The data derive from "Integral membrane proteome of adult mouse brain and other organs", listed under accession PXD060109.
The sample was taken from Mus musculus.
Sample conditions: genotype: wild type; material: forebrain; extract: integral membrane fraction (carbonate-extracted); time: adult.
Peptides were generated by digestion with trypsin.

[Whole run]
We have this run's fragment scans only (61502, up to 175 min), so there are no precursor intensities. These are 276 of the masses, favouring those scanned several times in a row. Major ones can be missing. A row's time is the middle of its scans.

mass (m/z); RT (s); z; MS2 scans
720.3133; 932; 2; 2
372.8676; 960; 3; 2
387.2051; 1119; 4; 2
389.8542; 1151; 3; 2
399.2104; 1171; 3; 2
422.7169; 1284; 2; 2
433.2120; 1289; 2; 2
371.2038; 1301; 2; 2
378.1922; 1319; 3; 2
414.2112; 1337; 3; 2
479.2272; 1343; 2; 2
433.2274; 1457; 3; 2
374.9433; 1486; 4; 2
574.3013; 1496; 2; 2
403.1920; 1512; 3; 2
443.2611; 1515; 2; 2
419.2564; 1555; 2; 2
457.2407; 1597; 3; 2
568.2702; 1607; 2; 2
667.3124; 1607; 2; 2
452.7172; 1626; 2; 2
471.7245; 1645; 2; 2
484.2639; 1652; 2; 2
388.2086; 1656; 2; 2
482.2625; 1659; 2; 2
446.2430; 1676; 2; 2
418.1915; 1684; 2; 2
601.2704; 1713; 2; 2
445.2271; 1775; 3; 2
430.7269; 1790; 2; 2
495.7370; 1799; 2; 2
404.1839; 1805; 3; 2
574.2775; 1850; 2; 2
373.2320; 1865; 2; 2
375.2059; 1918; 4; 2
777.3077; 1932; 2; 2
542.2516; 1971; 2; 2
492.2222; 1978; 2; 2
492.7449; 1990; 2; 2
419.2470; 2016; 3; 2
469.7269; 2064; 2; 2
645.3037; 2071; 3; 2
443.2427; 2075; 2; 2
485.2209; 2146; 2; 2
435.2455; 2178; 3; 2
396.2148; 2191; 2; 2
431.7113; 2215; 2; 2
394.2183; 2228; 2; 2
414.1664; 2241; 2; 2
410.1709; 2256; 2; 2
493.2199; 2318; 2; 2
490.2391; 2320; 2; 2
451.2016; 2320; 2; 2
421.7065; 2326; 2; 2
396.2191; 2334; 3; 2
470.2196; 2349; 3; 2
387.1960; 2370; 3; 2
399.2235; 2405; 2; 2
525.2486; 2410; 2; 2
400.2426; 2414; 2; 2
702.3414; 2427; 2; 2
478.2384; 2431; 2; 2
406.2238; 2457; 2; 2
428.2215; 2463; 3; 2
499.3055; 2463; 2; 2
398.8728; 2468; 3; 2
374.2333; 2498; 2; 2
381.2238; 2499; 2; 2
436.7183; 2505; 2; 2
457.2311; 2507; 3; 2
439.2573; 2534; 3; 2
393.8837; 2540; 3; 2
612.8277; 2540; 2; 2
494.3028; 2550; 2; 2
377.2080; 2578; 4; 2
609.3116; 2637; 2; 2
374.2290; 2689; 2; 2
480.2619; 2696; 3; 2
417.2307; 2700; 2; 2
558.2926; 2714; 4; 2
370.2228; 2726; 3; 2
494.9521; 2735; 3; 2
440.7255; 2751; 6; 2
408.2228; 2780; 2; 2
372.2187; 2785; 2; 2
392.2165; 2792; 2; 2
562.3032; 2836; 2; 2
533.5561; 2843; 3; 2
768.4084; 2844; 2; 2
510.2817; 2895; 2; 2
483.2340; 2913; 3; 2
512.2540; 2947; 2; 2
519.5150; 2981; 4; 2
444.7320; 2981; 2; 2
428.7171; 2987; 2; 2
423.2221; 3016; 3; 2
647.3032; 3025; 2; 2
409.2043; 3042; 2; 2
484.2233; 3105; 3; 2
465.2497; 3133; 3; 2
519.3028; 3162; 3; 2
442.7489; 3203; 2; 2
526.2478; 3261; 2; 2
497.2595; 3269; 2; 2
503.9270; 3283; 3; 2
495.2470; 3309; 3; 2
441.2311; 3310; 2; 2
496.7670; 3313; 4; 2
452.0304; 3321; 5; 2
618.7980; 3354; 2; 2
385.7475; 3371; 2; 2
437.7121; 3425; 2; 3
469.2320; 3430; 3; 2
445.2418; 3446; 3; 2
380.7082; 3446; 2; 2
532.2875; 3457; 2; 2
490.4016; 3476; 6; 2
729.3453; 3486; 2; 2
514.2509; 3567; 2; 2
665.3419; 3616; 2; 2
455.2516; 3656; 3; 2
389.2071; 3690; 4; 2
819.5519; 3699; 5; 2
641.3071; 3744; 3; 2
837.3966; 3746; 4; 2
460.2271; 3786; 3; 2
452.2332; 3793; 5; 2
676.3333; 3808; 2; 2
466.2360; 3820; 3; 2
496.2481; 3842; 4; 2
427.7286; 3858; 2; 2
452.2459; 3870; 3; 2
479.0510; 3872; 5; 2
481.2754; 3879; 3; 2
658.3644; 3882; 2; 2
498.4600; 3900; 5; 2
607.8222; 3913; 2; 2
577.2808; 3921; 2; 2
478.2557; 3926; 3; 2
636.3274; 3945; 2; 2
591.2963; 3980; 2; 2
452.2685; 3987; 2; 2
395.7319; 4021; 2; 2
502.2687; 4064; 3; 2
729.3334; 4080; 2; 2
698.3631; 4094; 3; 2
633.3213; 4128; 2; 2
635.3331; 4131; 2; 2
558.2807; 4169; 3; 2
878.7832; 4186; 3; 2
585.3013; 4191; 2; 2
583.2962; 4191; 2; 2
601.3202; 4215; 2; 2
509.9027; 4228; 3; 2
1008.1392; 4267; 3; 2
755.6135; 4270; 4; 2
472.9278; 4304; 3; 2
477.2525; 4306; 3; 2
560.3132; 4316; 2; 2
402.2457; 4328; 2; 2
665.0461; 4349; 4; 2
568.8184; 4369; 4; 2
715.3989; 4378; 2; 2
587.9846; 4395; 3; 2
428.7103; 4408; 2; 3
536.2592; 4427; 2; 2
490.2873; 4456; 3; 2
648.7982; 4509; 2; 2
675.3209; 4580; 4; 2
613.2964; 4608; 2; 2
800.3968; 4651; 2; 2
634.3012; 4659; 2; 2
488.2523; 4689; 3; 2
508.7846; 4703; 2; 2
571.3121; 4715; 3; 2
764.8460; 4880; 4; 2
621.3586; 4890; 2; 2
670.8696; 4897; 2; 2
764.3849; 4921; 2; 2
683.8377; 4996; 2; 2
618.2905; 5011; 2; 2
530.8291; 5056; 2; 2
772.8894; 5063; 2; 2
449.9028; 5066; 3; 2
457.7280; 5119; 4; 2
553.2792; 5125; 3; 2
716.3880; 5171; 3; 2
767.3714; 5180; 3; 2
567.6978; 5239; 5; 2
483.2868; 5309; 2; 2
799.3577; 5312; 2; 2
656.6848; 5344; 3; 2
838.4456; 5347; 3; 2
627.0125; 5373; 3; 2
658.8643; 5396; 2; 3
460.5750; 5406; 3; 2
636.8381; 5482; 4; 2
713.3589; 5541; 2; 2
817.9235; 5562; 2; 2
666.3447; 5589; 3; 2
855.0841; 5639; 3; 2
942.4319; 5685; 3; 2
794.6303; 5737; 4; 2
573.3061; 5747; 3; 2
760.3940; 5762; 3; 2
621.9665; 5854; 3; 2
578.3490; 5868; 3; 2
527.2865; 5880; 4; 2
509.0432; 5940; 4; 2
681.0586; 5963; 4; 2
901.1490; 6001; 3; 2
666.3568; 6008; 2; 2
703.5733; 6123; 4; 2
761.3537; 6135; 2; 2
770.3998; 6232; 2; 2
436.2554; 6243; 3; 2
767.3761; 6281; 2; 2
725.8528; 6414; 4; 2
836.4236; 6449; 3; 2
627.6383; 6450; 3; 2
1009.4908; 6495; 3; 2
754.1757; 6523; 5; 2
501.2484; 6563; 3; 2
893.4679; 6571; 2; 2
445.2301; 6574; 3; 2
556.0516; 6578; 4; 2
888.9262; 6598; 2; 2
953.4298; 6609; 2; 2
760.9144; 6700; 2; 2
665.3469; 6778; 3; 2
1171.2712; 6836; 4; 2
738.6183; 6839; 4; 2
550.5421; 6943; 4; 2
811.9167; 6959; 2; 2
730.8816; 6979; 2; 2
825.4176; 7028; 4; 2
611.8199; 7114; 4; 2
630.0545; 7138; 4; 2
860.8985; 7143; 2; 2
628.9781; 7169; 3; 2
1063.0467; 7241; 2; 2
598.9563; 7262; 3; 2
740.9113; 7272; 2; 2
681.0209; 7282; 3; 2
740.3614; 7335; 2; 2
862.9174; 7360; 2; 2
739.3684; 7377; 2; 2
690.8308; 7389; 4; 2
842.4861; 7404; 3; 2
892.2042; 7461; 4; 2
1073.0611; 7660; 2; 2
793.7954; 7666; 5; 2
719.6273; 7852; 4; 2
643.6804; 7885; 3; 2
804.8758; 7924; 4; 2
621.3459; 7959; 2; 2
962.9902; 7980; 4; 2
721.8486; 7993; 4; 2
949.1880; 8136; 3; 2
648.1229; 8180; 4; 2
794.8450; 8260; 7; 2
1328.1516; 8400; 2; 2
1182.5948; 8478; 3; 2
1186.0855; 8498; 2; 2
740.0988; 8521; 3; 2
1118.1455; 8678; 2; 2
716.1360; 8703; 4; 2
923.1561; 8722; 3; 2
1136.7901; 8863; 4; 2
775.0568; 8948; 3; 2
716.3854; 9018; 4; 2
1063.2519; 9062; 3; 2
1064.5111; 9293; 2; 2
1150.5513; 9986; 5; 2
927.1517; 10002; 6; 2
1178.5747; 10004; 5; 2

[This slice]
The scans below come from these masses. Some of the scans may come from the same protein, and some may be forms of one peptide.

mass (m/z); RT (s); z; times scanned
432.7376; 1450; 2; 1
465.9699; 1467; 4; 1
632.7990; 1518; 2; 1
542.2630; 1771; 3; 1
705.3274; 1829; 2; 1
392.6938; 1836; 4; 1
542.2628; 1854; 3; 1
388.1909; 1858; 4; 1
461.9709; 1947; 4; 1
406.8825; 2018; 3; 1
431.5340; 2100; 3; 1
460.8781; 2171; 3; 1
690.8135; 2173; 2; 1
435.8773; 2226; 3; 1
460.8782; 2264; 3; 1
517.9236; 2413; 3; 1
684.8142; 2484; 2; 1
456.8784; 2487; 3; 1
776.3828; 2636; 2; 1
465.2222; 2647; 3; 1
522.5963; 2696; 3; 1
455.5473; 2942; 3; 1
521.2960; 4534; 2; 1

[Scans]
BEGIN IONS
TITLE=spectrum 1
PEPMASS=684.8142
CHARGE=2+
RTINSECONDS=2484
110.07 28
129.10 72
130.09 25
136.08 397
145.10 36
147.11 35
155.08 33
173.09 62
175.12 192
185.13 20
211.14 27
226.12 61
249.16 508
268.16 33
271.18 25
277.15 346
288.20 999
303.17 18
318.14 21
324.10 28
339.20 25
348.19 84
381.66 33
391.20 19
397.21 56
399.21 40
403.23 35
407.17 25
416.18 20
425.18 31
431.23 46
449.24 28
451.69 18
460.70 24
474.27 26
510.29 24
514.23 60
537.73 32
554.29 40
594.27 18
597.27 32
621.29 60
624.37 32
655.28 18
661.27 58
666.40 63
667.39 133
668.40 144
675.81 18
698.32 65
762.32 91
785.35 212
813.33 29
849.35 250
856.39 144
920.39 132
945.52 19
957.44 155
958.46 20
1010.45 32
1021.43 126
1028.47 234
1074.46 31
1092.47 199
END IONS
Candidate: YLATASTM[+15.9949]DH[+15.9949]AR - 75%
From: Isoform 4 of Myelin basic protein (Mbp, P04370-4) (or a close relative), if the peptide is right
Interpreted peaks: 175.12 [y1], 399.21 [y3], 514.23 [y4], 661.27 [y5], 762.32 [y6], 381.66 [y6²⁺], 849.35 [y7], 425.18 [y7²⁺], 920.39 [y8], 460.70 [y8²⁺], 1021.43 [y9], 1092.47 [y10], 277.15 [b2], 348.19 [b3], 449.24 [b4], 597.27 [y5-CH4SO], 698.32 [y6-CH4SO], 785.35 [y7-CH4SO], 416.18 [y7-H2O²⁺], 856.39 [y8-CH4SO], 451.69 [y8-H2O²⁺], 957.44 [y9-CH4SO], 1028.47 [y10-CH4SO], 1074.46 [y10-H2O], 537.73 [y10-H2O²⁺], 594.27 [y11-H2O²⁺], 431.23 [b4-H2O], 249.16 [a2], 675.81 [prec-H2O²⁺], 145.10 [AT-CO internal], 155.08 [AT-H2O internal], 173.09 [AT internal], 185.13 [LA internal], 110.07 [imm(H)], 136.08 [imm(Y)]

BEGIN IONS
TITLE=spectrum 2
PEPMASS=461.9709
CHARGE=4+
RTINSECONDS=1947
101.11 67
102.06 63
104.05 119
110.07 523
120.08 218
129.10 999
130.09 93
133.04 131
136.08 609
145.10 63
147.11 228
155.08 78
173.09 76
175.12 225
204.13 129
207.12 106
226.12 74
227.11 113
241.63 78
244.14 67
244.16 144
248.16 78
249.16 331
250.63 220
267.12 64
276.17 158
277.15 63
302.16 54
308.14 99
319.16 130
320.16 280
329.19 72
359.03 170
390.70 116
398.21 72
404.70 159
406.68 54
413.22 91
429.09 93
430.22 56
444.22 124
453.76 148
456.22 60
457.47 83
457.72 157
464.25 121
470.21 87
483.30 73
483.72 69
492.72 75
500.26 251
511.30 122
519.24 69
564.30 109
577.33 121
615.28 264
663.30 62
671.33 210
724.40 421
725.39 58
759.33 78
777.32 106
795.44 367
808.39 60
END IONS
Candidate: SRPGLC[+57.0215]HMYKDSHTR - 99%
From: Isoform 4 of Myelin basic protein (Mbp, P04370-4)
Interpreted peaks: 175.12 [y1], 276.17 [y2], 413.22 [y3], 207.12 [y3²⁺], 500.26 [y4], 250.63 [y4²⁺], 615.28 [y5], 308.14 [y5²⁺], 519.24 [y8²⁺], 244.14 [b2], 398.21 [b4], 511.30 [b5], 671.33 [b6], 808.39 [b7], 404.70 [b7²⁺], 470.21 [b8²⁺], 241.63 [y4-H2O²⁺], 227.11 [b2-NH3], 483.30 [a5], 457.47 [prec-H2O⁴⁺], 457.72 [prec-NH3⁴⁺], 101.11 [imm(K)], 104.05 [imm(M)], 110.07 [imm(H)], 133.04 [imm(C(cam))], 136.08 [imm(Y)]

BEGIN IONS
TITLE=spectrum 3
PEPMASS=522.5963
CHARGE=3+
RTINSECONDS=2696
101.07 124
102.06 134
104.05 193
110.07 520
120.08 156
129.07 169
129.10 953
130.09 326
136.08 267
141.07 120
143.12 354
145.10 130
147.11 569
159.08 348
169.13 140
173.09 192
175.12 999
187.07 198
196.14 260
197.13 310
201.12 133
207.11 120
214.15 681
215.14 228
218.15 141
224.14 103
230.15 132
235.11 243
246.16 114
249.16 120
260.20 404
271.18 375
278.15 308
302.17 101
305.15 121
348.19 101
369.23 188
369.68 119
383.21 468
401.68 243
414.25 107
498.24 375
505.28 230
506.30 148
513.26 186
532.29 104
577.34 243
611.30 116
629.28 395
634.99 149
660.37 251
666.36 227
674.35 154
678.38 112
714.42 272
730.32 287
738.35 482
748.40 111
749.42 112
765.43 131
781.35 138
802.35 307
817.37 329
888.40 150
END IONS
Candidate: SK[+14.0157]YLATASTMDHAR - 85%
From: Isoform 4 of Myelin basic protein (Mbp, P04370-4) (or a close relative)
Interpreted peaks: 175.12 [y1], 246.16 [y2], 383.21 [y3], 498.24 [y4], 629.28 [y5], 730.32 [y6], 817.37 [y7], 888.40 [y8], 230.15 [b2], 506.30 [b4], 577.34 [b5], 678.38 [b6], 749.42 [b7], 660.37 [b6-H2O], 348.19 [YLA internal], 104.05 [imm(M)], 110.07 [imm(H)], 136.08 [imm(Y)]

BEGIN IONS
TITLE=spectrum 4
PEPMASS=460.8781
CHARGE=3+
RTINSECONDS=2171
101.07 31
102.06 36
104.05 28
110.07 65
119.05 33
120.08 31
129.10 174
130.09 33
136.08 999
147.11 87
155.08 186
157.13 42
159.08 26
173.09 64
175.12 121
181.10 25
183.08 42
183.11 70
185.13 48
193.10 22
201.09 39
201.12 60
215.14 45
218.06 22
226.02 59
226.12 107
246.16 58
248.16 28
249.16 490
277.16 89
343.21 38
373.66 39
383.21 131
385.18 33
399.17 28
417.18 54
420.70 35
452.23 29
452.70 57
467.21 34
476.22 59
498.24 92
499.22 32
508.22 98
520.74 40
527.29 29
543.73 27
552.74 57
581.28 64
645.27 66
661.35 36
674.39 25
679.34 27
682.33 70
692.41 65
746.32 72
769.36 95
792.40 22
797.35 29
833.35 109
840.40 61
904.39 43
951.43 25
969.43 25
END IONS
Compared with scan 3, this peptide measures about 185.15 Da lighter. Recurring here: that scan's y1, y2, y3 and y4.
Candidate: YLAT[+27.9949]ASTM[+15.9949]DHAR - 85%
From: Isoform 4 of Myelin basic protein (Mbp, P04370-4) (or a close relative)
Interpreted peaks: 175.12 [y1], 246.16 [y2], 383.21 [y3], 498.24 [y4], 645.27 [y5], 746.32 [y6], 373.66 [y6²⁺], 833.35 [y7], 417.18 [y7²⁺], 904.39 [y8], 452.70 [y8²⁺], 552.74 [y10²⁺], 277.16 [b2], 581.28 [y5-CH4SO], 682.33 [y6-CH4SO], 769.36 [y7-CH4SO], 385.18 [y7-CH4SO²⁺], 840.40 [y8-CH4SO], 420.70 [y8-CH4SO²⁺], 969.43 [y9-CH4SO], 508.22 [y9-H2O²⁺], 520.74 [y10-CH4SO²⁺], 543.73 [y10-H2O²⁺], 249.16 [a2], 157.13 [LA-CO internal], 159.08 [AS internal], 173.09 [AT[+27.9949]-CO internal], 183.08 [AT[+27.9949]-H2O internal], 185.13 [LA internal], 201.09 [AT[+27.9949] internal], 104.05 [imm(M)], 110.07 [imm(H)], 136.08 [imm(Y)]

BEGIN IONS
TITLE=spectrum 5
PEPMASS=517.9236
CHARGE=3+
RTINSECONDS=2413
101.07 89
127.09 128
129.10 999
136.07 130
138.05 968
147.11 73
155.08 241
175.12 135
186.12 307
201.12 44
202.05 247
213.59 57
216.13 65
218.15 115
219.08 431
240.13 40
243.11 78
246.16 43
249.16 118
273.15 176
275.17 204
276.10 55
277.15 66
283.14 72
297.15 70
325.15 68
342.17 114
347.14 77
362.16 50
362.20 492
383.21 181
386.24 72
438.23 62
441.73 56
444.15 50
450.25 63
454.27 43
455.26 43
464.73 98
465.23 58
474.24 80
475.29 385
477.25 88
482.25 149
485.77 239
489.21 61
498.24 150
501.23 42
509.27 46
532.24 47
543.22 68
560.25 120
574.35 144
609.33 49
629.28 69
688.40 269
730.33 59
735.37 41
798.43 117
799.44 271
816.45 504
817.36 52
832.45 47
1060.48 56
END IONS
Against scan 3, this peptide measures about 14.02 Da lighter. The peaks in common include that scan's y1, y2, y3, y4, y5, y6 and y7. Shifted by that mass: scan 3's b2 to 216.13.
Candidate: SKYLATASTMDHAR - 90%
From: Isoform 4 of Myelin basic protein (Mbp, P04370-4) (or a close relative)
Interpreted peaks: 175.12 [y1], 246.16 [y2], 383.21 [y3], 498.24 [y4], 629.28 [y5], 730.33 [y6], 817.36 [y7], 1060.48 [y10], 216.13 [b2], 273.15 [b5-H2O²⁺], 136.07 [imm(Y)]
Probably co-isolated: AM[+15.9949]QNVLSGKA/2 at m/z 517.77, with 218.15 [y2], 219.08 [b2], 275.17 [y3], 347.14 [b3], 362.20 [y4], 475.29 [y5], 560.25 [b5], 574.35 [y6], 688.40 [y7], 816.45 [y8]

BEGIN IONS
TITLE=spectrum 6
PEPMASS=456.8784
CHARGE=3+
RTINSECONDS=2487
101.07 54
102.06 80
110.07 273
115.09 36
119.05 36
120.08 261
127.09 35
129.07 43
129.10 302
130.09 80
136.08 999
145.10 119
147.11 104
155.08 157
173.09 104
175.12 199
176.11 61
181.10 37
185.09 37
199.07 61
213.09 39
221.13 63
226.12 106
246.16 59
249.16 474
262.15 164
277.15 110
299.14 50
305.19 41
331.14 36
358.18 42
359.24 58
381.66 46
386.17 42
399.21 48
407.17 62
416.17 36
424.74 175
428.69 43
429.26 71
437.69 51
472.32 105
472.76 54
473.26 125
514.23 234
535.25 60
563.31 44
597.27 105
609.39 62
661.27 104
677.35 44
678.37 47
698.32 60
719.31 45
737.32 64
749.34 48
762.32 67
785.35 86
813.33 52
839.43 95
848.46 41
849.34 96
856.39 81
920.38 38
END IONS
Compared with scan 4, the neutral mass is about 12.00 Da lighter. The peaks in common include that scan's b2, y1 and y2.
Candidate: YLATASTM[+15.9949]DH[+15.9949]AR - 70%
From: Isoform 4 of Myelin basic protein (Mbp, P04370-4) (or a close relative), if the peptide is right
Interpreted peaks: 175.12 [y1], 246.16 [y2], 399.21 [y3], 514.23 [y4], 661.27 [y5], 331.14 [y5²⁺], 762.32 [y6], 381.66 [y6²⁺], 849.34 [y7], 920.38 [y8], 277.15 [b2], 597.27 [y5-CH4SO], 299.14 [y5-CH4SO²⁺], 698.32 [y6-CH4SO], 785.35 [y7-CH4SO], 416.17 [y7-H2O²⁺], 856.39 [y8-CH4SO], 249.16 [a2], 145.10 [AT-CO internal], 155.08 [AT-H2O internal], 173.09 [AT internal], 110.07 [imm(H)], 136.08 [imm(Y)]

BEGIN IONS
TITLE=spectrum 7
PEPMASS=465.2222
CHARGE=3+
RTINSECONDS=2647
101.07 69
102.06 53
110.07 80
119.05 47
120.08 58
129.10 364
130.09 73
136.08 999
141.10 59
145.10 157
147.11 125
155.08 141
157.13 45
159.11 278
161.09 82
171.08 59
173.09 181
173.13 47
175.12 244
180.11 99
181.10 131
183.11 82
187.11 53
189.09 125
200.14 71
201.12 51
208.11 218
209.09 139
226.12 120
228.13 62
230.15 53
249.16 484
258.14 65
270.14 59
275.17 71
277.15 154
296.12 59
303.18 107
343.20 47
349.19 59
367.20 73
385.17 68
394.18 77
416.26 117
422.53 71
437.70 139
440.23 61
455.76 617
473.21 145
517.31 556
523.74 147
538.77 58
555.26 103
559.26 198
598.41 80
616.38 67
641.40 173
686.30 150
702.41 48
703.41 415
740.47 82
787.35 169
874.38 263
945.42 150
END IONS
Relative to scan 4, the neutral mass is about 13.03 Da heavier. Recurring here: that scan's b2 and y1. Shifted by that mass, divided by the ion's charge: that scan's y10²⁺ to 559.26.
Candidate: YLATASTMDH[+57.0215]AR - 55%
From: Isoform 4 of Myelin basic protein (Mbp, P04370-4) (or a close relative), if the peptide is right
Interpreted peaks: 175.12 [y1], 440.23 [y3], 555.26 [y4], 686.30 [y5], 787.35 [y6], 394.18 [y6²⁺], 874.38 [y7], 437.70 [y7²⁺], 945.42 [y8], 473.21 [y8²⁺], 523.74 [y9²⁺], 559.26 [y10²⁺], 277.15 [b2], 385.17 [y6-H2O²⁺], 249.16 [a2], 110.07 [imm(H)], 136.08 [imm(Y)]

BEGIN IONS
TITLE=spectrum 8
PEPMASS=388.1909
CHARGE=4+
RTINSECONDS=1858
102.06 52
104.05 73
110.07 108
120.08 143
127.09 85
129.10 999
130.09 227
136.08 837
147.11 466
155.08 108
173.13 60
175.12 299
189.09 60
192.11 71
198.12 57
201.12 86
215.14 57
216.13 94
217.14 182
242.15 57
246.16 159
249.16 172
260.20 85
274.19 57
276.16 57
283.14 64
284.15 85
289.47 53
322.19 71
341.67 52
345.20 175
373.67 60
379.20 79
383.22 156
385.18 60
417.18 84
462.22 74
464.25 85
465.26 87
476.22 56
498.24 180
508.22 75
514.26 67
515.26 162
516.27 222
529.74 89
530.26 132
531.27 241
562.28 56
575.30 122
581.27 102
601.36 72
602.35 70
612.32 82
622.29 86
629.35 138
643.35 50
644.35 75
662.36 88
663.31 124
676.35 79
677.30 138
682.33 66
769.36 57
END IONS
Relative to scan 5, the neutral mass is about 2.01 Da lighter. The peaks in common include scan 5's b2, y1, y2, y3 and y4.
Candidate: SKYLAT[-18.0106]ASTM[+15.9949]DHAR - 80%
From: Isoform 4 of Myelin basic protein (Mbp, P04370-4) (or a close relative), if the peptide is right
Interpreted peaks: 175.12 [y1], 246.16 [y2], 383.22 [y3], 192.11 [y3²⁺], 498.24 [y4], 373.67 [y6²⁺], 417.18 [y7²⁺], 529.74 [y10²⁺], 216.13 [b2], 379.20 [b3], 341.67 [y6-CH4SO²⁺], 769.36 [y7-CH4SO], 385.18 [y7-CH4SO²⁺], 198.12 [b2-H2O], 104.05 [imm(M)], 110.07 [imm(H)], 136.08 [imm(Y)]

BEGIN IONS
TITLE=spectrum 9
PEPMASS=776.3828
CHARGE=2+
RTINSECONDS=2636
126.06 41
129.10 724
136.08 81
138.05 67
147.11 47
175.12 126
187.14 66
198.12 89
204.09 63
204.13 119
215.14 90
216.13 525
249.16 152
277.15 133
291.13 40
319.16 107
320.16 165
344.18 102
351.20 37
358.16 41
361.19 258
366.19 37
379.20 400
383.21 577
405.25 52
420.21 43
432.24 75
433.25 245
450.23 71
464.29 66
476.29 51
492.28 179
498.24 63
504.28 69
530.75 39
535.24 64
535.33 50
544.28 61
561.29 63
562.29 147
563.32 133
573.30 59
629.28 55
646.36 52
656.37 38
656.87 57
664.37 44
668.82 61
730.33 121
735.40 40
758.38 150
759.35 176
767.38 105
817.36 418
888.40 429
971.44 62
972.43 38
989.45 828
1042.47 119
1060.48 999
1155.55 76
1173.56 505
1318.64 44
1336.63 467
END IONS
The same neutral mass as scan 5, at another charge, but 4 min later. Recurring here: scan 5's b2, y1, y3, y4, y5, y6, y7 and y10.
Candidate: SKYLATASTMDHAR - 99%
From: Isoform 4 of Myelin basic protein (Mbp, P04370-4) (or a close relative)
Interpreted peaks: 175.12 [y1], 383.21 [y3], 498.24 [y4], 629.28 [y5], 730.33 [y6], 817.36 [y7], 888.40 [y8], 989.45 [y9], 1060.48 [y10], 1173.56 [y11], 1336.63 [y12], 668.82 [y12²⁺], 216.13 [b2], 379.20 [b3], 492.28 [b4], 563.32 [b5], 664.37 [b6], 735.40 [b7], 1042.47 [y10-H2O], 1155.55 [y11-H2O], 198.12 [b2-H2O], 361.19 [b3-H2O], 646.36 [b6-H2O], 351.20 [a3], 464.29 [a4], 535.33 [a5], 767.38 [prec-H2O²⁺], 249.16 [YL-CO internal], 277.15 [YL internal], 405.25 [KYL internal], 476.29 [KYLA internal], 136.08 [imm(Y)]

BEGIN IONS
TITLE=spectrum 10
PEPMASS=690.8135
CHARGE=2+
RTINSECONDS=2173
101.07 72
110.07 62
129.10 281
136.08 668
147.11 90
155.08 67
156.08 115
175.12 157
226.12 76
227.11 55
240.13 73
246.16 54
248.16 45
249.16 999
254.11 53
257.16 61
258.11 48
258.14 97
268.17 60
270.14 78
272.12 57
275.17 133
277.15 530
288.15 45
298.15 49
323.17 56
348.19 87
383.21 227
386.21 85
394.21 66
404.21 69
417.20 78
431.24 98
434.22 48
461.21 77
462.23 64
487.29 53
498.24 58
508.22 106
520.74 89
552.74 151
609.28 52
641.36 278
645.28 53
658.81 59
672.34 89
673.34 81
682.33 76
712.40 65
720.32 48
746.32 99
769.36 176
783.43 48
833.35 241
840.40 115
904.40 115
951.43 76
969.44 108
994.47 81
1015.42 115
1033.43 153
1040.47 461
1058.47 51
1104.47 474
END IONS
Same neutral mass as scan 4, at another charge and at about the same time. Recurring here: that scan's y2, y3, y4, y5, y6, y7, y8 and y10²⁺.
Candidate: YLAT[+27.9949]ASTM[+15.9949]DHAR - 90%
From: Isoform 4 of Myelin basic protein (Mbp, P04370-4) (or a close relative)
Interpreted peaks: 175.12 [y1], 246.16 [y2], 383.21 [y3], 498.24 [y4], 645.28 [y5], 746.32 [y6], 833.35 [y7], 904.40 [y8], 1033.43 [y9], 1104.47 [y10], 552.74 [y10²⁺], 609.28 [y11²⁺], 277.15 [b2], 348.19 [b3], 682.33 [y6-CH4SO], 769.36 [y7-CH4SO], 840.40 [y8-CH4SO], 969.44 [y9-CH4SO], 1015.42 [y9-H2O], 508.22 [y9-H2O²⁺], 1040.47 [y10-CH4SO], 520.74 [y10-CH4SO²⁺], 249.16 [a2], 658.81 [prec-CH4SO²⁺], 254.11 [AT[+27.9949]A-H2O internal], 272.12 [AT[+27.9949]A internal], 110.07 [imm(H)], 136.08 [imm(Y)]

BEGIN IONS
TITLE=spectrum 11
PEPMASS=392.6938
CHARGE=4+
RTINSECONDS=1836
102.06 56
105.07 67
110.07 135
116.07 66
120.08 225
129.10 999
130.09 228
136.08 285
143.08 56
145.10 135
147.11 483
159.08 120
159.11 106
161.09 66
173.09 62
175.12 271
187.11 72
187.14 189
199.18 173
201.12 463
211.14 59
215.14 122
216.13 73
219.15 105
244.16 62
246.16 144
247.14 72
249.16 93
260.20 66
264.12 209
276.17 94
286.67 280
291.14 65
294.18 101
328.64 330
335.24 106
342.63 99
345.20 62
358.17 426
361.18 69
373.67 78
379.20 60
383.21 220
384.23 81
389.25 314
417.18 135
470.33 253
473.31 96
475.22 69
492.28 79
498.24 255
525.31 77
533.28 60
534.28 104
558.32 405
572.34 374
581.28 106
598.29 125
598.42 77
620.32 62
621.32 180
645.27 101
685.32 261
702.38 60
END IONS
Relative to scan 9, this peptide measures about 16.00 Da heavier. Recurring here: scan 9's b2, b3, b4, y1, y3 and y4. Shifted by that mass: scan 9's y5 to 645.27.
Candidate: SKYLATASTM[+15.9949]DHAR - 99%
From: Isoform 4 of Myelin basic protein (Mbp, P04370-4) (or a close relative)
Interpreted peaks: 175.12 [y1], 246.16 [y2], 383.21 [y3], 498.24 [y4], 645.27 [y5], 373.67 [y6²⁺], 417.18 [y7²⁺], 216.13 [b2], 379.20 [b3], 492.28 [b4], 581.28 [y5-CH4SO], 361.18 [b3-H2O], 110.07 [imm(H)], 136.08 [imm(Y)]

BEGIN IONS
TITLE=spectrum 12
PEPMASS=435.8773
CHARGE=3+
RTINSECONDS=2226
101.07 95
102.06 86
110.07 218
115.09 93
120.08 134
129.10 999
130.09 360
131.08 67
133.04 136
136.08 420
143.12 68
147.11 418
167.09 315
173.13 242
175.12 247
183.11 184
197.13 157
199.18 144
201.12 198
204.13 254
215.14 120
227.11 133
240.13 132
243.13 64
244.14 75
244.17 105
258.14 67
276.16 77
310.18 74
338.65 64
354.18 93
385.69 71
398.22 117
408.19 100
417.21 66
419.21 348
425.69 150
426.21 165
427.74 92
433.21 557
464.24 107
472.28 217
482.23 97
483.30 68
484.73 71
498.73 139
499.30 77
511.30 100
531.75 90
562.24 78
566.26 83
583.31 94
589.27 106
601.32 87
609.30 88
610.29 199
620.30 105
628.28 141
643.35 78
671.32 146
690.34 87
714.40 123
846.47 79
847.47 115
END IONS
Relative to scan 2, this peptide measures about 539.24 Da lighter. The peaks in common include that scan's b2, b4, b5 and b6.
Candidate: SRPGLC[+57.0215]H[+57.0215]MYK - 85%
From: Isoform 4 of Myelin basic protein (Mbp, P04370-4)
Interpreted peaks: 147.11 [y1], 310.18 [y2], 531.75 [y8²⁺], 244.14 [b2], 398.22 [b4], 511.30 [b5], 671.32 [b6], 433.21 [b7²⁺], 498.73 [b8²⁺], 129.10 [y1-H2O], 130.09 [y1-NH3], 227.11 [b2-NH3], 483.30 [a5], 110.07 [imm(H)], 133.04 [imm(C(cam))], 136.08 [imm(Y)]

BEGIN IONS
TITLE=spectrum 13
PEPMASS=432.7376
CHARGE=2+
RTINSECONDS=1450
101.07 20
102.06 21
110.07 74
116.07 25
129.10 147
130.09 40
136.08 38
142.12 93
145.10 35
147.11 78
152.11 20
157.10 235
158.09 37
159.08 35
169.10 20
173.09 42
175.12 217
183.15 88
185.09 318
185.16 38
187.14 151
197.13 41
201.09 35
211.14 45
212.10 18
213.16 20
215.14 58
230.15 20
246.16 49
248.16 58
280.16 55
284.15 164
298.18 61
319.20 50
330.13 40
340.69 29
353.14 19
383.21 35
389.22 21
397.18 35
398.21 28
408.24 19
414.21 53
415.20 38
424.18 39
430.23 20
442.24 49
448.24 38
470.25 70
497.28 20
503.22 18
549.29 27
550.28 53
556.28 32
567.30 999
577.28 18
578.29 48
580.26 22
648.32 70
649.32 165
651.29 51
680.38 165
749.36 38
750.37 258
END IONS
Candidate: SPLPSHAR - 99%
From: Isoform 4 of Myelin basic protein (Mbp, P04370-4)
Interpreted peaks: 175.12 [y1], 246.16 [y2], 383.21 [y3], 470.25 [y4], 567.30 [y5], 284.15 [y5²⁺], 680.38 [y6], 340.69 [y6²⁺], 389.22 [y7²⁺], 185.09 [b2], 298.18 [b3], 158.09 [y1-NH3], 549.29 [y5-H2O], 550.28 [y5-NH3], 280.16 [b3-H2O], 157.10 [a2], 183.15 [PL-CO internal], 211.14 [PL internal], 110.07 [imm(H)]

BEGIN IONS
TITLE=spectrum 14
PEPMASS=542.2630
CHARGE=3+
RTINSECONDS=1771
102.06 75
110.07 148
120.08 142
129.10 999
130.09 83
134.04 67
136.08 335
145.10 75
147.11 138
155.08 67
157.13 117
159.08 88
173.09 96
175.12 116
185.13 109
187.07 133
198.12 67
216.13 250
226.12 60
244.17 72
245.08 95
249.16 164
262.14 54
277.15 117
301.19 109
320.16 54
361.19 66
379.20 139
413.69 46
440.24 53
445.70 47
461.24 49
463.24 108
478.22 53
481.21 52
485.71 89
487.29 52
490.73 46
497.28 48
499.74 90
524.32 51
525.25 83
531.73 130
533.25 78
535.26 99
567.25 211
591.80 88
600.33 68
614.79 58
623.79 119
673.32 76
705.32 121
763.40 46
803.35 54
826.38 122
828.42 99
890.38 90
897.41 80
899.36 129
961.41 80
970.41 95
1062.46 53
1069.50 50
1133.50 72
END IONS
Compared with scan 11, the neutral mass is about 57.02 Da heavier. Recurring here: that scan's b2, b3 and y1. Moved by the same mass, divided by the ion's charge: scan 11's y3 to 440.24, y7²⁺ to 445.70.
Candidate: SKYLATASTM[+15.9949]DH[+57.0215]AR - 70%
From: Isoform 4 of Myelin basic protein (Mbp, P04370-4) (or a close relative), if the peptide is right
Interpreted peaks: 175.12 [y1], 440.24 [y3], 803.35 [y6], 890.38 [y7], 445.70 [y7²⁺], 961.41 [y8], 481.21 [y8²⁺], 1062.46 [y9], 531.73 [y9²⁺], 1133.50 [y10], 567.25 [y10²⁺], 623.79 [y11²⁺], 705.32 [y12²⁺], 216.13 [b2], 379.20 [b3], 826.38 [y7-CH4SO], 413.69 [y7-CH4SO²⁺], 897.41 [y8-CH4SO], 499.74 [y9-CH4SO²⁺], 1069.50 [y10-CH4SO], 535.26 [y10-CH4SO²⁺], 591.80 [y11-CH4SO²⁺], 614.79 [y11-H2O²⁺], 673.32 [y12-CH4SO²⁺], 198.12 [b2-H2O], 361.19 [b3-H2O], 110.07 [imm(H)], 136.08 [imm(Y)]

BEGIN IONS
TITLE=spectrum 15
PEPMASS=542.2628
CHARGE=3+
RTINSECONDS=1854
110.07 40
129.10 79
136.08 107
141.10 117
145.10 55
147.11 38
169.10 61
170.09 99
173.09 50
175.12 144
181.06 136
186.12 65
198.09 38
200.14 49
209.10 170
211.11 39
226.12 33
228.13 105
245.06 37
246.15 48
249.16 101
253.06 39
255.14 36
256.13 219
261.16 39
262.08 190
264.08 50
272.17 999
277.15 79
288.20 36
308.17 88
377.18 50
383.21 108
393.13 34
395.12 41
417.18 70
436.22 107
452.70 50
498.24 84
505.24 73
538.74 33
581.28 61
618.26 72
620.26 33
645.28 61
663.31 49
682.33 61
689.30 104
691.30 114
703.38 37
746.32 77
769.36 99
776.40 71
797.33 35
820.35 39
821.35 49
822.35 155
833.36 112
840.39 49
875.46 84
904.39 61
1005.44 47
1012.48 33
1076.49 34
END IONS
Relative to scan 11, this peptide measures about 57.02 Da heavier. Recurring here: that scan's y1, y2, y3, y4, y5 and y7²⁺. Moved by the same mass: that scan's b3 to 436.22.
Candidate: [+57.0215]-SKYLATASTM[+15.9949]DHAR - 60% or SK[+57.0215]YLATASTM[+15.9949]DHAR - 15%
The peaks do not settle the modification site.
From: Isoform 4 of Myelin basic protein (Mbp, P04370-4) (or a close relative), if the peptide is right
Interpreted peaks under the best match: 175.12 [y1], 246.15 [y2], 383.21 [y3], 498.24 [y4], 645.28 [y5], 746.32 [y6], 833.36 [y7], 417.18 [y7²⁺], 904.39 [y8], 452.70 [y8²⁺], 1005.44 [y9], 1076.49 [y10], 538.74 [y10²⁺], 436.22 [b3], 581.28 [y5-CH4SO], 682.33 [y6-CH4SO], 769.36 [y7-CH4SO], 840.39 [y8-CH4SO], 1012.48 [y10-CH4SO], 255.14 [b2-H2O], 256.13 [b2-NH3], 703.38 [b6-H2O], 110.07 [imm(H)], 136.08 [imm(Y)]

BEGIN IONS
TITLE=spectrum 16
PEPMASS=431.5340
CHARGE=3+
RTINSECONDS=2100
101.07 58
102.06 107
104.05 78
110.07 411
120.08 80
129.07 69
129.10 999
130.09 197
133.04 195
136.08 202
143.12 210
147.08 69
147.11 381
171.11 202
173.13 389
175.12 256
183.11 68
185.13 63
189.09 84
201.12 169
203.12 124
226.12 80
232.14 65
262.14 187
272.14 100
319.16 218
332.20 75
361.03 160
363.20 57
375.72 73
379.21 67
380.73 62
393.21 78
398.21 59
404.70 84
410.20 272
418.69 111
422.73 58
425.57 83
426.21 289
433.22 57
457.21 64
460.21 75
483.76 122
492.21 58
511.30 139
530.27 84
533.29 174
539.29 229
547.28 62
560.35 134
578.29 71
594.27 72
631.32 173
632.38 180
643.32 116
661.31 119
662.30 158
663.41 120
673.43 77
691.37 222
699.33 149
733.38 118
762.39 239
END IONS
Candidate: [+27.9949]-SRPGLC[+57.0215]HM[+15.9949]YK - 65% or S[+27.9949]RPGLC[+57.0215]HM[+15.9949]YK - 25%
The peaks do not settle the modification site.
From: Isoform 4 of Myelin basic protein (Mbp, P04370-4)
Interpreted peaks under the best match: 147.11 [y1], 457.21 [y3], 594.27 [y4], 272.14 [b2], 426.21 [b4], 539.29 [b5], 699.33 [b6], 418.69 [b7²⁺], 492.21 [b8²⁺], 129.10 [y1-H2O], 130.09 [y1-NH3], 147.08 [y2-NH3²⁺], 393.21 [y3-CH4SO], 530.27 [y4-CH4SO], 398.21 [a4], 511.30 [a5], 410.20 [prec-CH4SO³⁺], 104.05 [imm(M)], 110.07 [imm(H)], 133.04 [imm(C(cam))], 136.08 [imm(Y)]

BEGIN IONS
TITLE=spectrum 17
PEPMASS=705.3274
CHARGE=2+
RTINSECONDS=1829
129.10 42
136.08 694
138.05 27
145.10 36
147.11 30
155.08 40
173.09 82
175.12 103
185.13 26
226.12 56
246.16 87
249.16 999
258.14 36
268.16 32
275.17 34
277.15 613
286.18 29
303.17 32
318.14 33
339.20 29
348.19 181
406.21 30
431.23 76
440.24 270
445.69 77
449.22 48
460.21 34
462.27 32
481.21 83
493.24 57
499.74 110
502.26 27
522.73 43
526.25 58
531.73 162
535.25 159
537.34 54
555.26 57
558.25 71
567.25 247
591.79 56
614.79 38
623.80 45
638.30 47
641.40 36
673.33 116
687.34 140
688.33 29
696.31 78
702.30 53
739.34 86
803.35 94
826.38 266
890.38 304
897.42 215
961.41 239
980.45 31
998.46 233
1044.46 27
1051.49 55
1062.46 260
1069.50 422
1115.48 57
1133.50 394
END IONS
Relative to scan 4, the neutral mass is about 29.03 Da heavier. The peaks in common include that scan's b2, y1 and y2. Moved by the same mass, divided by the ion's charge: scan 4's y10²⁺ to 567.25.
Candidate: YLATASTM[+15.9949]DH[+57.0215]AR - 90%
From: Isoform 4 of Myelin basic protein (Mbp, P04370-4) (or a close relative)
Interpreted peaks: 175.12 [y1], 246.16 [y2], 440.24 [y3], 555.26 [y4], 702.30 [y5], 803.35 [y6], 890.38 [y7], 445.69 [y7²⁺], 961.41 [y8], 481.21 [y8²⁺], 1062.46 [y9], 531.73 [y9²⁺], 1133.50 [y10], 567.25 [y10²⁺], 623.80 [y11²⁺], 277.15 [b2], 348.19 [b3], 638.30 [y5-CH4SO], 739.34 [y6-CH4SO], 826.38 [y7-CH4SO], 897.42 [y8-CH4SO], 998.46 [y9-CH4SO], 1044.46 [y9-H2O], 499.74 [y9-CH4SO²⁺], 522.73 [y9-H2O²⁺], 1069.50 [y10-CH4SO], 1115.48 [y10-H2O], 535.25 [y10-CH4SO²⁺], 558.25 [y10-H2O²⁺], 591.79 [y11-CH4SO²⁺], 614.79 [y11-H2O²⁺], 431.23 [b4-H2O], 502.26 [b5-H2O], 249.16 [a2], 673.33 [prec-CH4SO²⁺], 145.10 [AT-CO internal], 155.08 [AT-H2O internal], 173.09 [AT internal], 185.13 [LA internal], 268.16 [LAT-H2O internal], 286.18 [LAT internal], 136.08 [imm(Y)]

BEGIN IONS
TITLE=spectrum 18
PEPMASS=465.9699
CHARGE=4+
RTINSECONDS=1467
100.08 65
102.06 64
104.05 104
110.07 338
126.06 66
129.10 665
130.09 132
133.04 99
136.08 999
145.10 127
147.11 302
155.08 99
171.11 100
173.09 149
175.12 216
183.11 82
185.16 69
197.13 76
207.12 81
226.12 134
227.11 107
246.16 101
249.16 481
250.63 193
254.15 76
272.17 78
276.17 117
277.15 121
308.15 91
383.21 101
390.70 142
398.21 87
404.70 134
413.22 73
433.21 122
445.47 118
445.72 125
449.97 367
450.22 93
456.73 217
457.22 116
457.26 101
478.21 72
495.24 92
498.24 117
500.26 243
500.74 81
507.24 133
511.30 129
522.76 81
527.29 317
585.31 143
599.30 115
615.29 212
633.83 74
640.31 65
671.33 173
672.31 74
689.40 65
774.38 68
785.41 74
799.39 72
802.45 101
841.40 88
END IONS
Relative to scan 2, the neutral mass is about 16.00 Da heavier. Shared peaks include that scan's y1, y2, y3, y3²⁺, y4, y4²⁺, y5 and y5²⁺. Shifted by that mass, divided by the ion's charge: scan 2's b8²⁺ to 478.21.
Candidate: SRPGLC[+57.0215]HM[+15.9949]YKDSHTR - 99%
From: Isoform 4 of Myelin basic protein (Mbp, P04370-4)
Interpreted peaks: 175.12 [y1], 276.17 [y2], 413.22 [y3], 207.12 [y3²⁺], 500.26 [y4], 250.63 [y4²⁺], 615.29 [y5], 308.15 [y5²⁺], 398.21 [b4], 511.30 [b5], 671.33 [b6], 404.70 [b7²⁺], 478.21 [b8²⁺], 227.11 [b2-NH3], 672.31 [b11-H2O²⁺], 449.97 [prec-CH4SO⁴⁺], 104.05 [imm(M)], 110.07 [imm(H)], 133.04 [imm(C(cam))], 136.08 [imm(Y)], 450.22 [prec-CH4SO⁴⁺ iso1]

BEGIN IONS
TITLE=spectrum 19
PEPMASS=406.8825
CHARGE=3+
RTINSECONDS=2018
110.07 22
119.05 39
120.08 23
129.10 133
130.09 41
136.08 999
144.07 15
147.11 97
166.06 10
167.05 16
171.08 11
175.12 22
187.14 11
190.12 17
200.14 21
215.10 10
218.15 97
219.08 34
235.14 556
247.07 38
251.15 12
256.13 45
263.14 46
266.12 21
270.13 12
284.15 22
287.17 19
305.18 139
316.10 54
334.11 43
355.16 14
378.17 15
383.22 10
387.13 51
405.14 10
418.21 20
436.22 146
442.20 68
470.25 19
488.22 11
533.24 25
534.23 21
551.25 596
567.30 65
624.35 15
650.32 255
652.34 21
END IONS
Against scan 13, the neutral mass is about 354.17 Da heavier. Recurring here: scan 13's y1, y3, y4, y5 and y5²⁺. Shifted by that mass: scan 13's b3 to 652.34 (b6 here).
Candidate: [-17.0265]-QSRSPLPSHAR - 90%
From: Isoform 4 of Myelin basic protein (Mbp, P04370-4)
Interpreted peaks: 175.12 [y1], 383.22 [y3], 470.25 [y4], 567.30 [y5], 284.15 [y5²⁺], 442.20 [b4], 270.13 [b5²⁺], 652.34 [b6], 171.08 [a2], 624.35 [a6], 110.07 [imm(H)]
Probably co-isolated: YVDMSAK/2 at m/z 407.19, with 147.11 [y1], 218.15 [y2], 263.14 [b2], 305.18 [y3], 378.17 [b3], 436.22 [y4], 551.25 [y5], 650.32 [y6]

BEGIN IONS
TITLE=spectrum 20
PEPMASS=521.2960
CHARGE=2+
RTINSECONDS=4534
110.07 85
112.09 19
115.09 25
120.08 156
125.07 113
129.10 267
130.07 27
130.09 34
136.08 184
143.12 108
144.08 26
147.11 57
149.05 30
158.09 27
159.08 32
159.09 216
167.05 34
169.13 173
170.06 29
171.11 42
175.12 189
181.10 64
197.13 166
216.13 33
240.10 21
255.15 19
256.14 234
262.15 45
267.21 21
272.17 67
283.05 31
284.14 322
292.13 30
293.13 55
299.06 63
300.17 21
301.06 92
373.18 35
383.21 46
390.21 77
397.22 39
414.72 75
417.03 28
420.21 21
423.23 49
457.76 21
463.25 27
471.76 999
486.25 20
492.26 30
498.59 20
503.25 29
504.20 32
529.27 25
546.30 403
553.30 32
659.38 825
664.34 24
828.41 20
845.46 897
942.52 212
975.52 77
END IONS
Candidate: VPWLK[+27.9949]QSR - 90%
From: Isoform 4 of Myelin basic protein (Mbp, P04370-4)
Interpreted peaks: 175.12 [y1], 262.15 [y2], 390.21 [y3], 546.30 [y4], 659.38 [y5], 845.46 [y6], 423.23 [y6²⁺], 942.52 [y7], 471.76 [y7²⁺], 197.13 [b2], 383.21 [b3], 158.09 [y1-NH3], 373.18 [y3-NH3], 529.27 [y4-NH3], 414.72 [y6-NH3²⁺], 463.25 [y7-NH3²⁺], 169.13 [a2], 256.14 [PW-CO internal], 284.14 [PW internal], 397.22 [PWL internal], 112.09 [imm(R-NH3)], 159.09 [imm(W)]

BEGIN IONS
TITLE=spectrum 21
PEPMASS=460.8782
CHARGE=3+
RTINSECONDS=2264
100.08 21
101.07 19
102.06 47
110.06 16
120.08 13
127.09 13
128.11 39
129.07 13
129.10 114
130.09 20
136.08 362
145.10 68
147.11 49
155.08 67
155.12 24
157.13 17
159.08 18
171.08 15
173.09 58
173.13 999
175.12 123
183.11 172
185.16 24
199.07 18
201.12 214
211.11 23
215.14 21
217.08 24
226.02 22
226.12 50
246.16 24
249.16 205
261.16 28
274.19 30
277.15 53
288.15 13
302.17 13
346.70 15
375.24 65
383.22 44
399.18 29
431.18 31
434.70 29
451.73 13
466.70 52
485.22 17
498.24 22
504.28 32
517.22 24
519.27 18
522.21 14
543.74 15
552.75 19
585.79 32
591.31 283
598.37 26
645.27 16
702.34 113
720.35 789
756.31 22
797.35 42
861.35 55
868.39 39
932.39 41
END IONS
Candidate: YLATAS[+27.9949]TM[+15.9949]DHAR - 40% or YLATAST[+27.9949]M[+15.9949]DHAR - 35%
The peaks do not settle the modification site.
From: Isoform 4 of Myelin basic protein (Mbp, P04370-4) (or a close relative), if the peptide is right
Interpreted peaks under the best match: 175.12 [y1], 246.16 [y2], 383.22 [y3], 498.24 [y4], 645.27 [y5], 861.35 [y7], 431.18 [y7²⁺], 932.39 [y8], 466.70 [y8²⁺], 517.22 [y9²⁺], 552.75 [y10²⁺], 277.15 [b2], 797.35 [y7-CH4SO], 399.18 [y7-CH4SO²⁺], 868.39 [y8-CH4SO], 434.70 [y8-CH4SO²⁺], 485.22 [y9-CH4SO²⁺], 543.74 [y10-H2O²⁺], 249.16 [a2], 136.08 [imm(Y)]

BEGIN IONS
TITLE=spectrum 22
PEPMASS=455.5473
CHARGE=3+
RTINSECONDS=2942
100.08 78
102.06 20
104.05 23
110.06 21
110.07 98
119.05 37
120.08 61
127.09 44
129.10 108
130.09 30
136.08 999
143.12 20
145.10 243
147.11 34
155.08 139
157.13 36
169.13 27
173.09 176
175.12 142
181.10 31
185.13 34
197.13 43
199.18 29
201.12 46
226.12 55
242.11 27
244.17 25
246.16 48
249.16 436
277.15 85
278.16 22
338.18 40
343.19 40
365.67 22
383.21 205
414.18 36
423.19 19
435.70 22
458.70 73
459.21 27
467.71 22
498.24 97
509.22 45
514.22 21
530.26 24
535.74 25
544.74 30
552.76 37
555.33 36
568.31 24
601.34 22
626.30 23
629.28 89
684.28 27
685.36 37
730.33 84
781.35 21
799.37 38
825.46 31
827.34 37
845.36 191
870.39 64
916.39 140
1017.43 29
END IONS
Relative to scan 10, the neutral mass is about 15.99 Da lighter. The peaks in common include that scan's b2, y1, y2, y3 and y4. Moved by the same mass, divided by the ion's charge: scan 10's y5 to 629.28, y6 to 730.33, y9 to 1017.43, y10²⁺ to 544.74.
Candidate: YLATAS[+27.9949]TMDHAR - 90%
From: Isoform 4 of Myelin basic protein (Mbp, P04370-4) (or a close relative)
Interpreted peaks: 175.12 [y1], 246.16 [y2], 383.21 [y3], 498.24 [y4], 629.28 [y5], 730.33 [y6], 365.67 [y6²⁺], 845.36 [y7], 423.19 [y7²⁺], 916.39 [y8], 458.70 [y8²⁺], 1017.43 [y9], 509.22 [y9²⁺], 544.74 [y10²⁺], 277.15 [b2], 827.34 [y7-H2O], 414.18 [y7-H2O²⁺], 535.74 [y10-H2O²⁺], 249.16 [a2], 145.10 [AT-CO internal], 155.08 [AT-H2O internal], 157.13 [LA-CO internal], 173.09 [AT internal], 185.13 [LA internal], 104.05 [imm(M)], 110.07 [imm(H)], 136.08 [imm(Y)]

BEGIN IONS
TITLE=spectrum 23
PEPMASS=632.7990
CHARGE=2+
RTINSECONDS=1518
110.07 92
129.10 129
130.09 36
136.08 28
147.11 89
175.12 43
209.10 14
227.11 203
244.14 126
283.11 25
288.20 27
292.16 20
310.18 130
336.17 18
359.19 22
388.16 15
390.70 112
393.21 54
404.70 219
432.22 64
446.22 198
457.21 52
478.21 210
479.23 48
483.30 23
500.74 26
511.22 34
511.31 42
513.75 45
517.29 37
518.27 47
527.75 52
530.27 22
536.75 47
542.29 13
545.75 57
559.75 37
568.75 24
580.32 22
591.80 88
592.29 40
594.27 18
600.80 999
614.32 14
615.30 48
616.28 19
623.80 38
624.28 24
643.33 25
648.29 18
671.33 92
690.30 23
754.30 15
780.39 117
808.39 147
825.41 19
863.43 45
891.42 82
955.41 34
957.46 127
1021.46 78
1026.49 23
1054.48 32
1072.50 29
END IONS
Relative to scan 12, the neutral mass is about 41.03 Da lighter. Recurring here: scan 12's b2, b6, y1 and y2. Shifted by that mass, divided by the ion's charge: that scan's b8²⁺ to 478.21.
Candidate: SRPGLC[+57.0215]HM[+15.9949]YK - 99%
From: Isoform 4 of Myelin basic protein (Mbp, P04370-4)
Interpreted peaks: 147.11 [y1], 310.18 [y2], 457.21 [y3], 594.27 [y4], 754.30 [y5], 1021.46 [y8], 244.14 [b2], 671.33 [b6], 336.17 [b6²⁺], 808.39 [b7], 404.70 [b7²⁺], 478.21 [b8²⁺], 559.75 [b9²⁺], 129.10 [y1-H2O], 130.09 [y1-NH3], 292.16 [y2-H2O], 393.21 [y3-CH4SO], 530.27 [y4-CH4SO], 690.30 [y5-CH4SO], 957.46 [y8-CH4SO], 227.11 [b2-NH3], 891.42 [b8-CH4SO], 1054.48 [b9-CH4SO], 643.33 [a6], 780.39 [a7], 600.80 [prec-CH4SO²⁺], 623.80 [prec-H2O²⁺], 624.28 [prec-NH3²⁺], 110.07 [imm(H)], 136.08 [imm(Y)]

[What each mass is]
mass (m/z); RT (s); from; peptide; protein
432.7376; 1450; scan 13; SPLPSHAR; Mbp
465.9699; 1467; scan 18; SRPGLC[+57.0215]HM[+15.9949]YKDSHTR; Mbp
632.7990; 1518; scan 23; SRPGLC[+57.0215]HM[+15.9949]YK; Mbp
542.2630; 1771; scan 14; SKYLATASTM[+15.9949]DH[+57.0215]AR (uncertain); Mbp (or a close relative), if the peptide is right
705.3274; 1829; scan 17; YLATASTM[+15.9949]DH[+57.0215]AR; Mbp (or a close relative)
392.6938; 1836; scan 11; SKYLATASTM[+15.9949]DHAR; Mbp (or a close relative)
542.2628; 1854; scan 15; [+57.0215]-SKYLATASTM[+15.9949]DHAR (uncertain); Mbp (or a close relative), if the peptide is right
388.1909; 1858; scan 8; SKYLAT[-18.0106]ASTM[+15.9949]DHAR (uncertain); Mbp (or a close relative), if the peptide is right
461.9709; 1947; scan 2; SRPGLC[+57.0215]HMYKDSHTR; Mbp
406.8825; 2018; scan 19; [-17.0265]-QSRSPLPSHAR; Mbp
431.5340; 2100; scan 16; [+27.9949]-SRPGLC[+57.0215]HM[+15.9949]YK (site uncertain); Mbp
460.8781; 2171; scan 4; YLAT[+27.9949]ASTM[+15.9949]DHAR; Mbp (or a close relative)
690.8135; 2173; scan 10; YLAT[+27.9949]ASTM[+15.9949]DHAR; Mbp (or a close relative)
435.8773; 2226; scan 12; SRPGLC[+57.0215]H[+57.0215]MYK; Mbp
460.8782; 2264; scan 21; YLATAS[+27.9949]TM[+15.9949]DHAR (only a guess); Mbp (or a close relative), if the peptide is right
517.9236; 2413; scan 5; SKYLATASTMDHAR; Mbp (or a close relative)
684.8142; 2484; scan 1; YLATASTM[+15.9949]DH[+15.9949]AR (uncertain); Mbp (or a close relative), if the peptide is right
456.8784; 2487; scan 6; YLATASTM[+15.9949]DH[+15.9949]AR (uncertain); Mbp (or a close relative), if the peptide is right
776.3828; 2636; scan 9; SKYLATASTMDHAR; Mbp (or a close relative)
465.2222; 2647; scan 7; YLATASTMDH[+57.0215]AR (uncertain); Mbp (or a close relative), if the peptide is right
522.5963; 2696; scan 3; SK[+14.0157]YLATASTMDHAR; Mbp (or a close relative)
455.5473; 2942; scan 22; YLATAS[+27.9949]TMDHAR; Mbp (or a close relative)
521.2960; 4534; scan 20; VPWLK[+27.9949]QSR; Mbp

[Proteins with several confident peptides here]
- Scans 2, 3, 4, 5, 9, 10, 11, 12, 13, 16, 17, 18, 19, 20, 22 and 23: 7 peptides of Isoform 4 of Myelin basic protein (Mbp, P04370-4). These scans cover residues 11-24 and 58-88 of its 195 residues. 2 of the peptides could also come from a close relative. Scans 1, 6, 7, 8, 14, 15 and 21 may belong here too.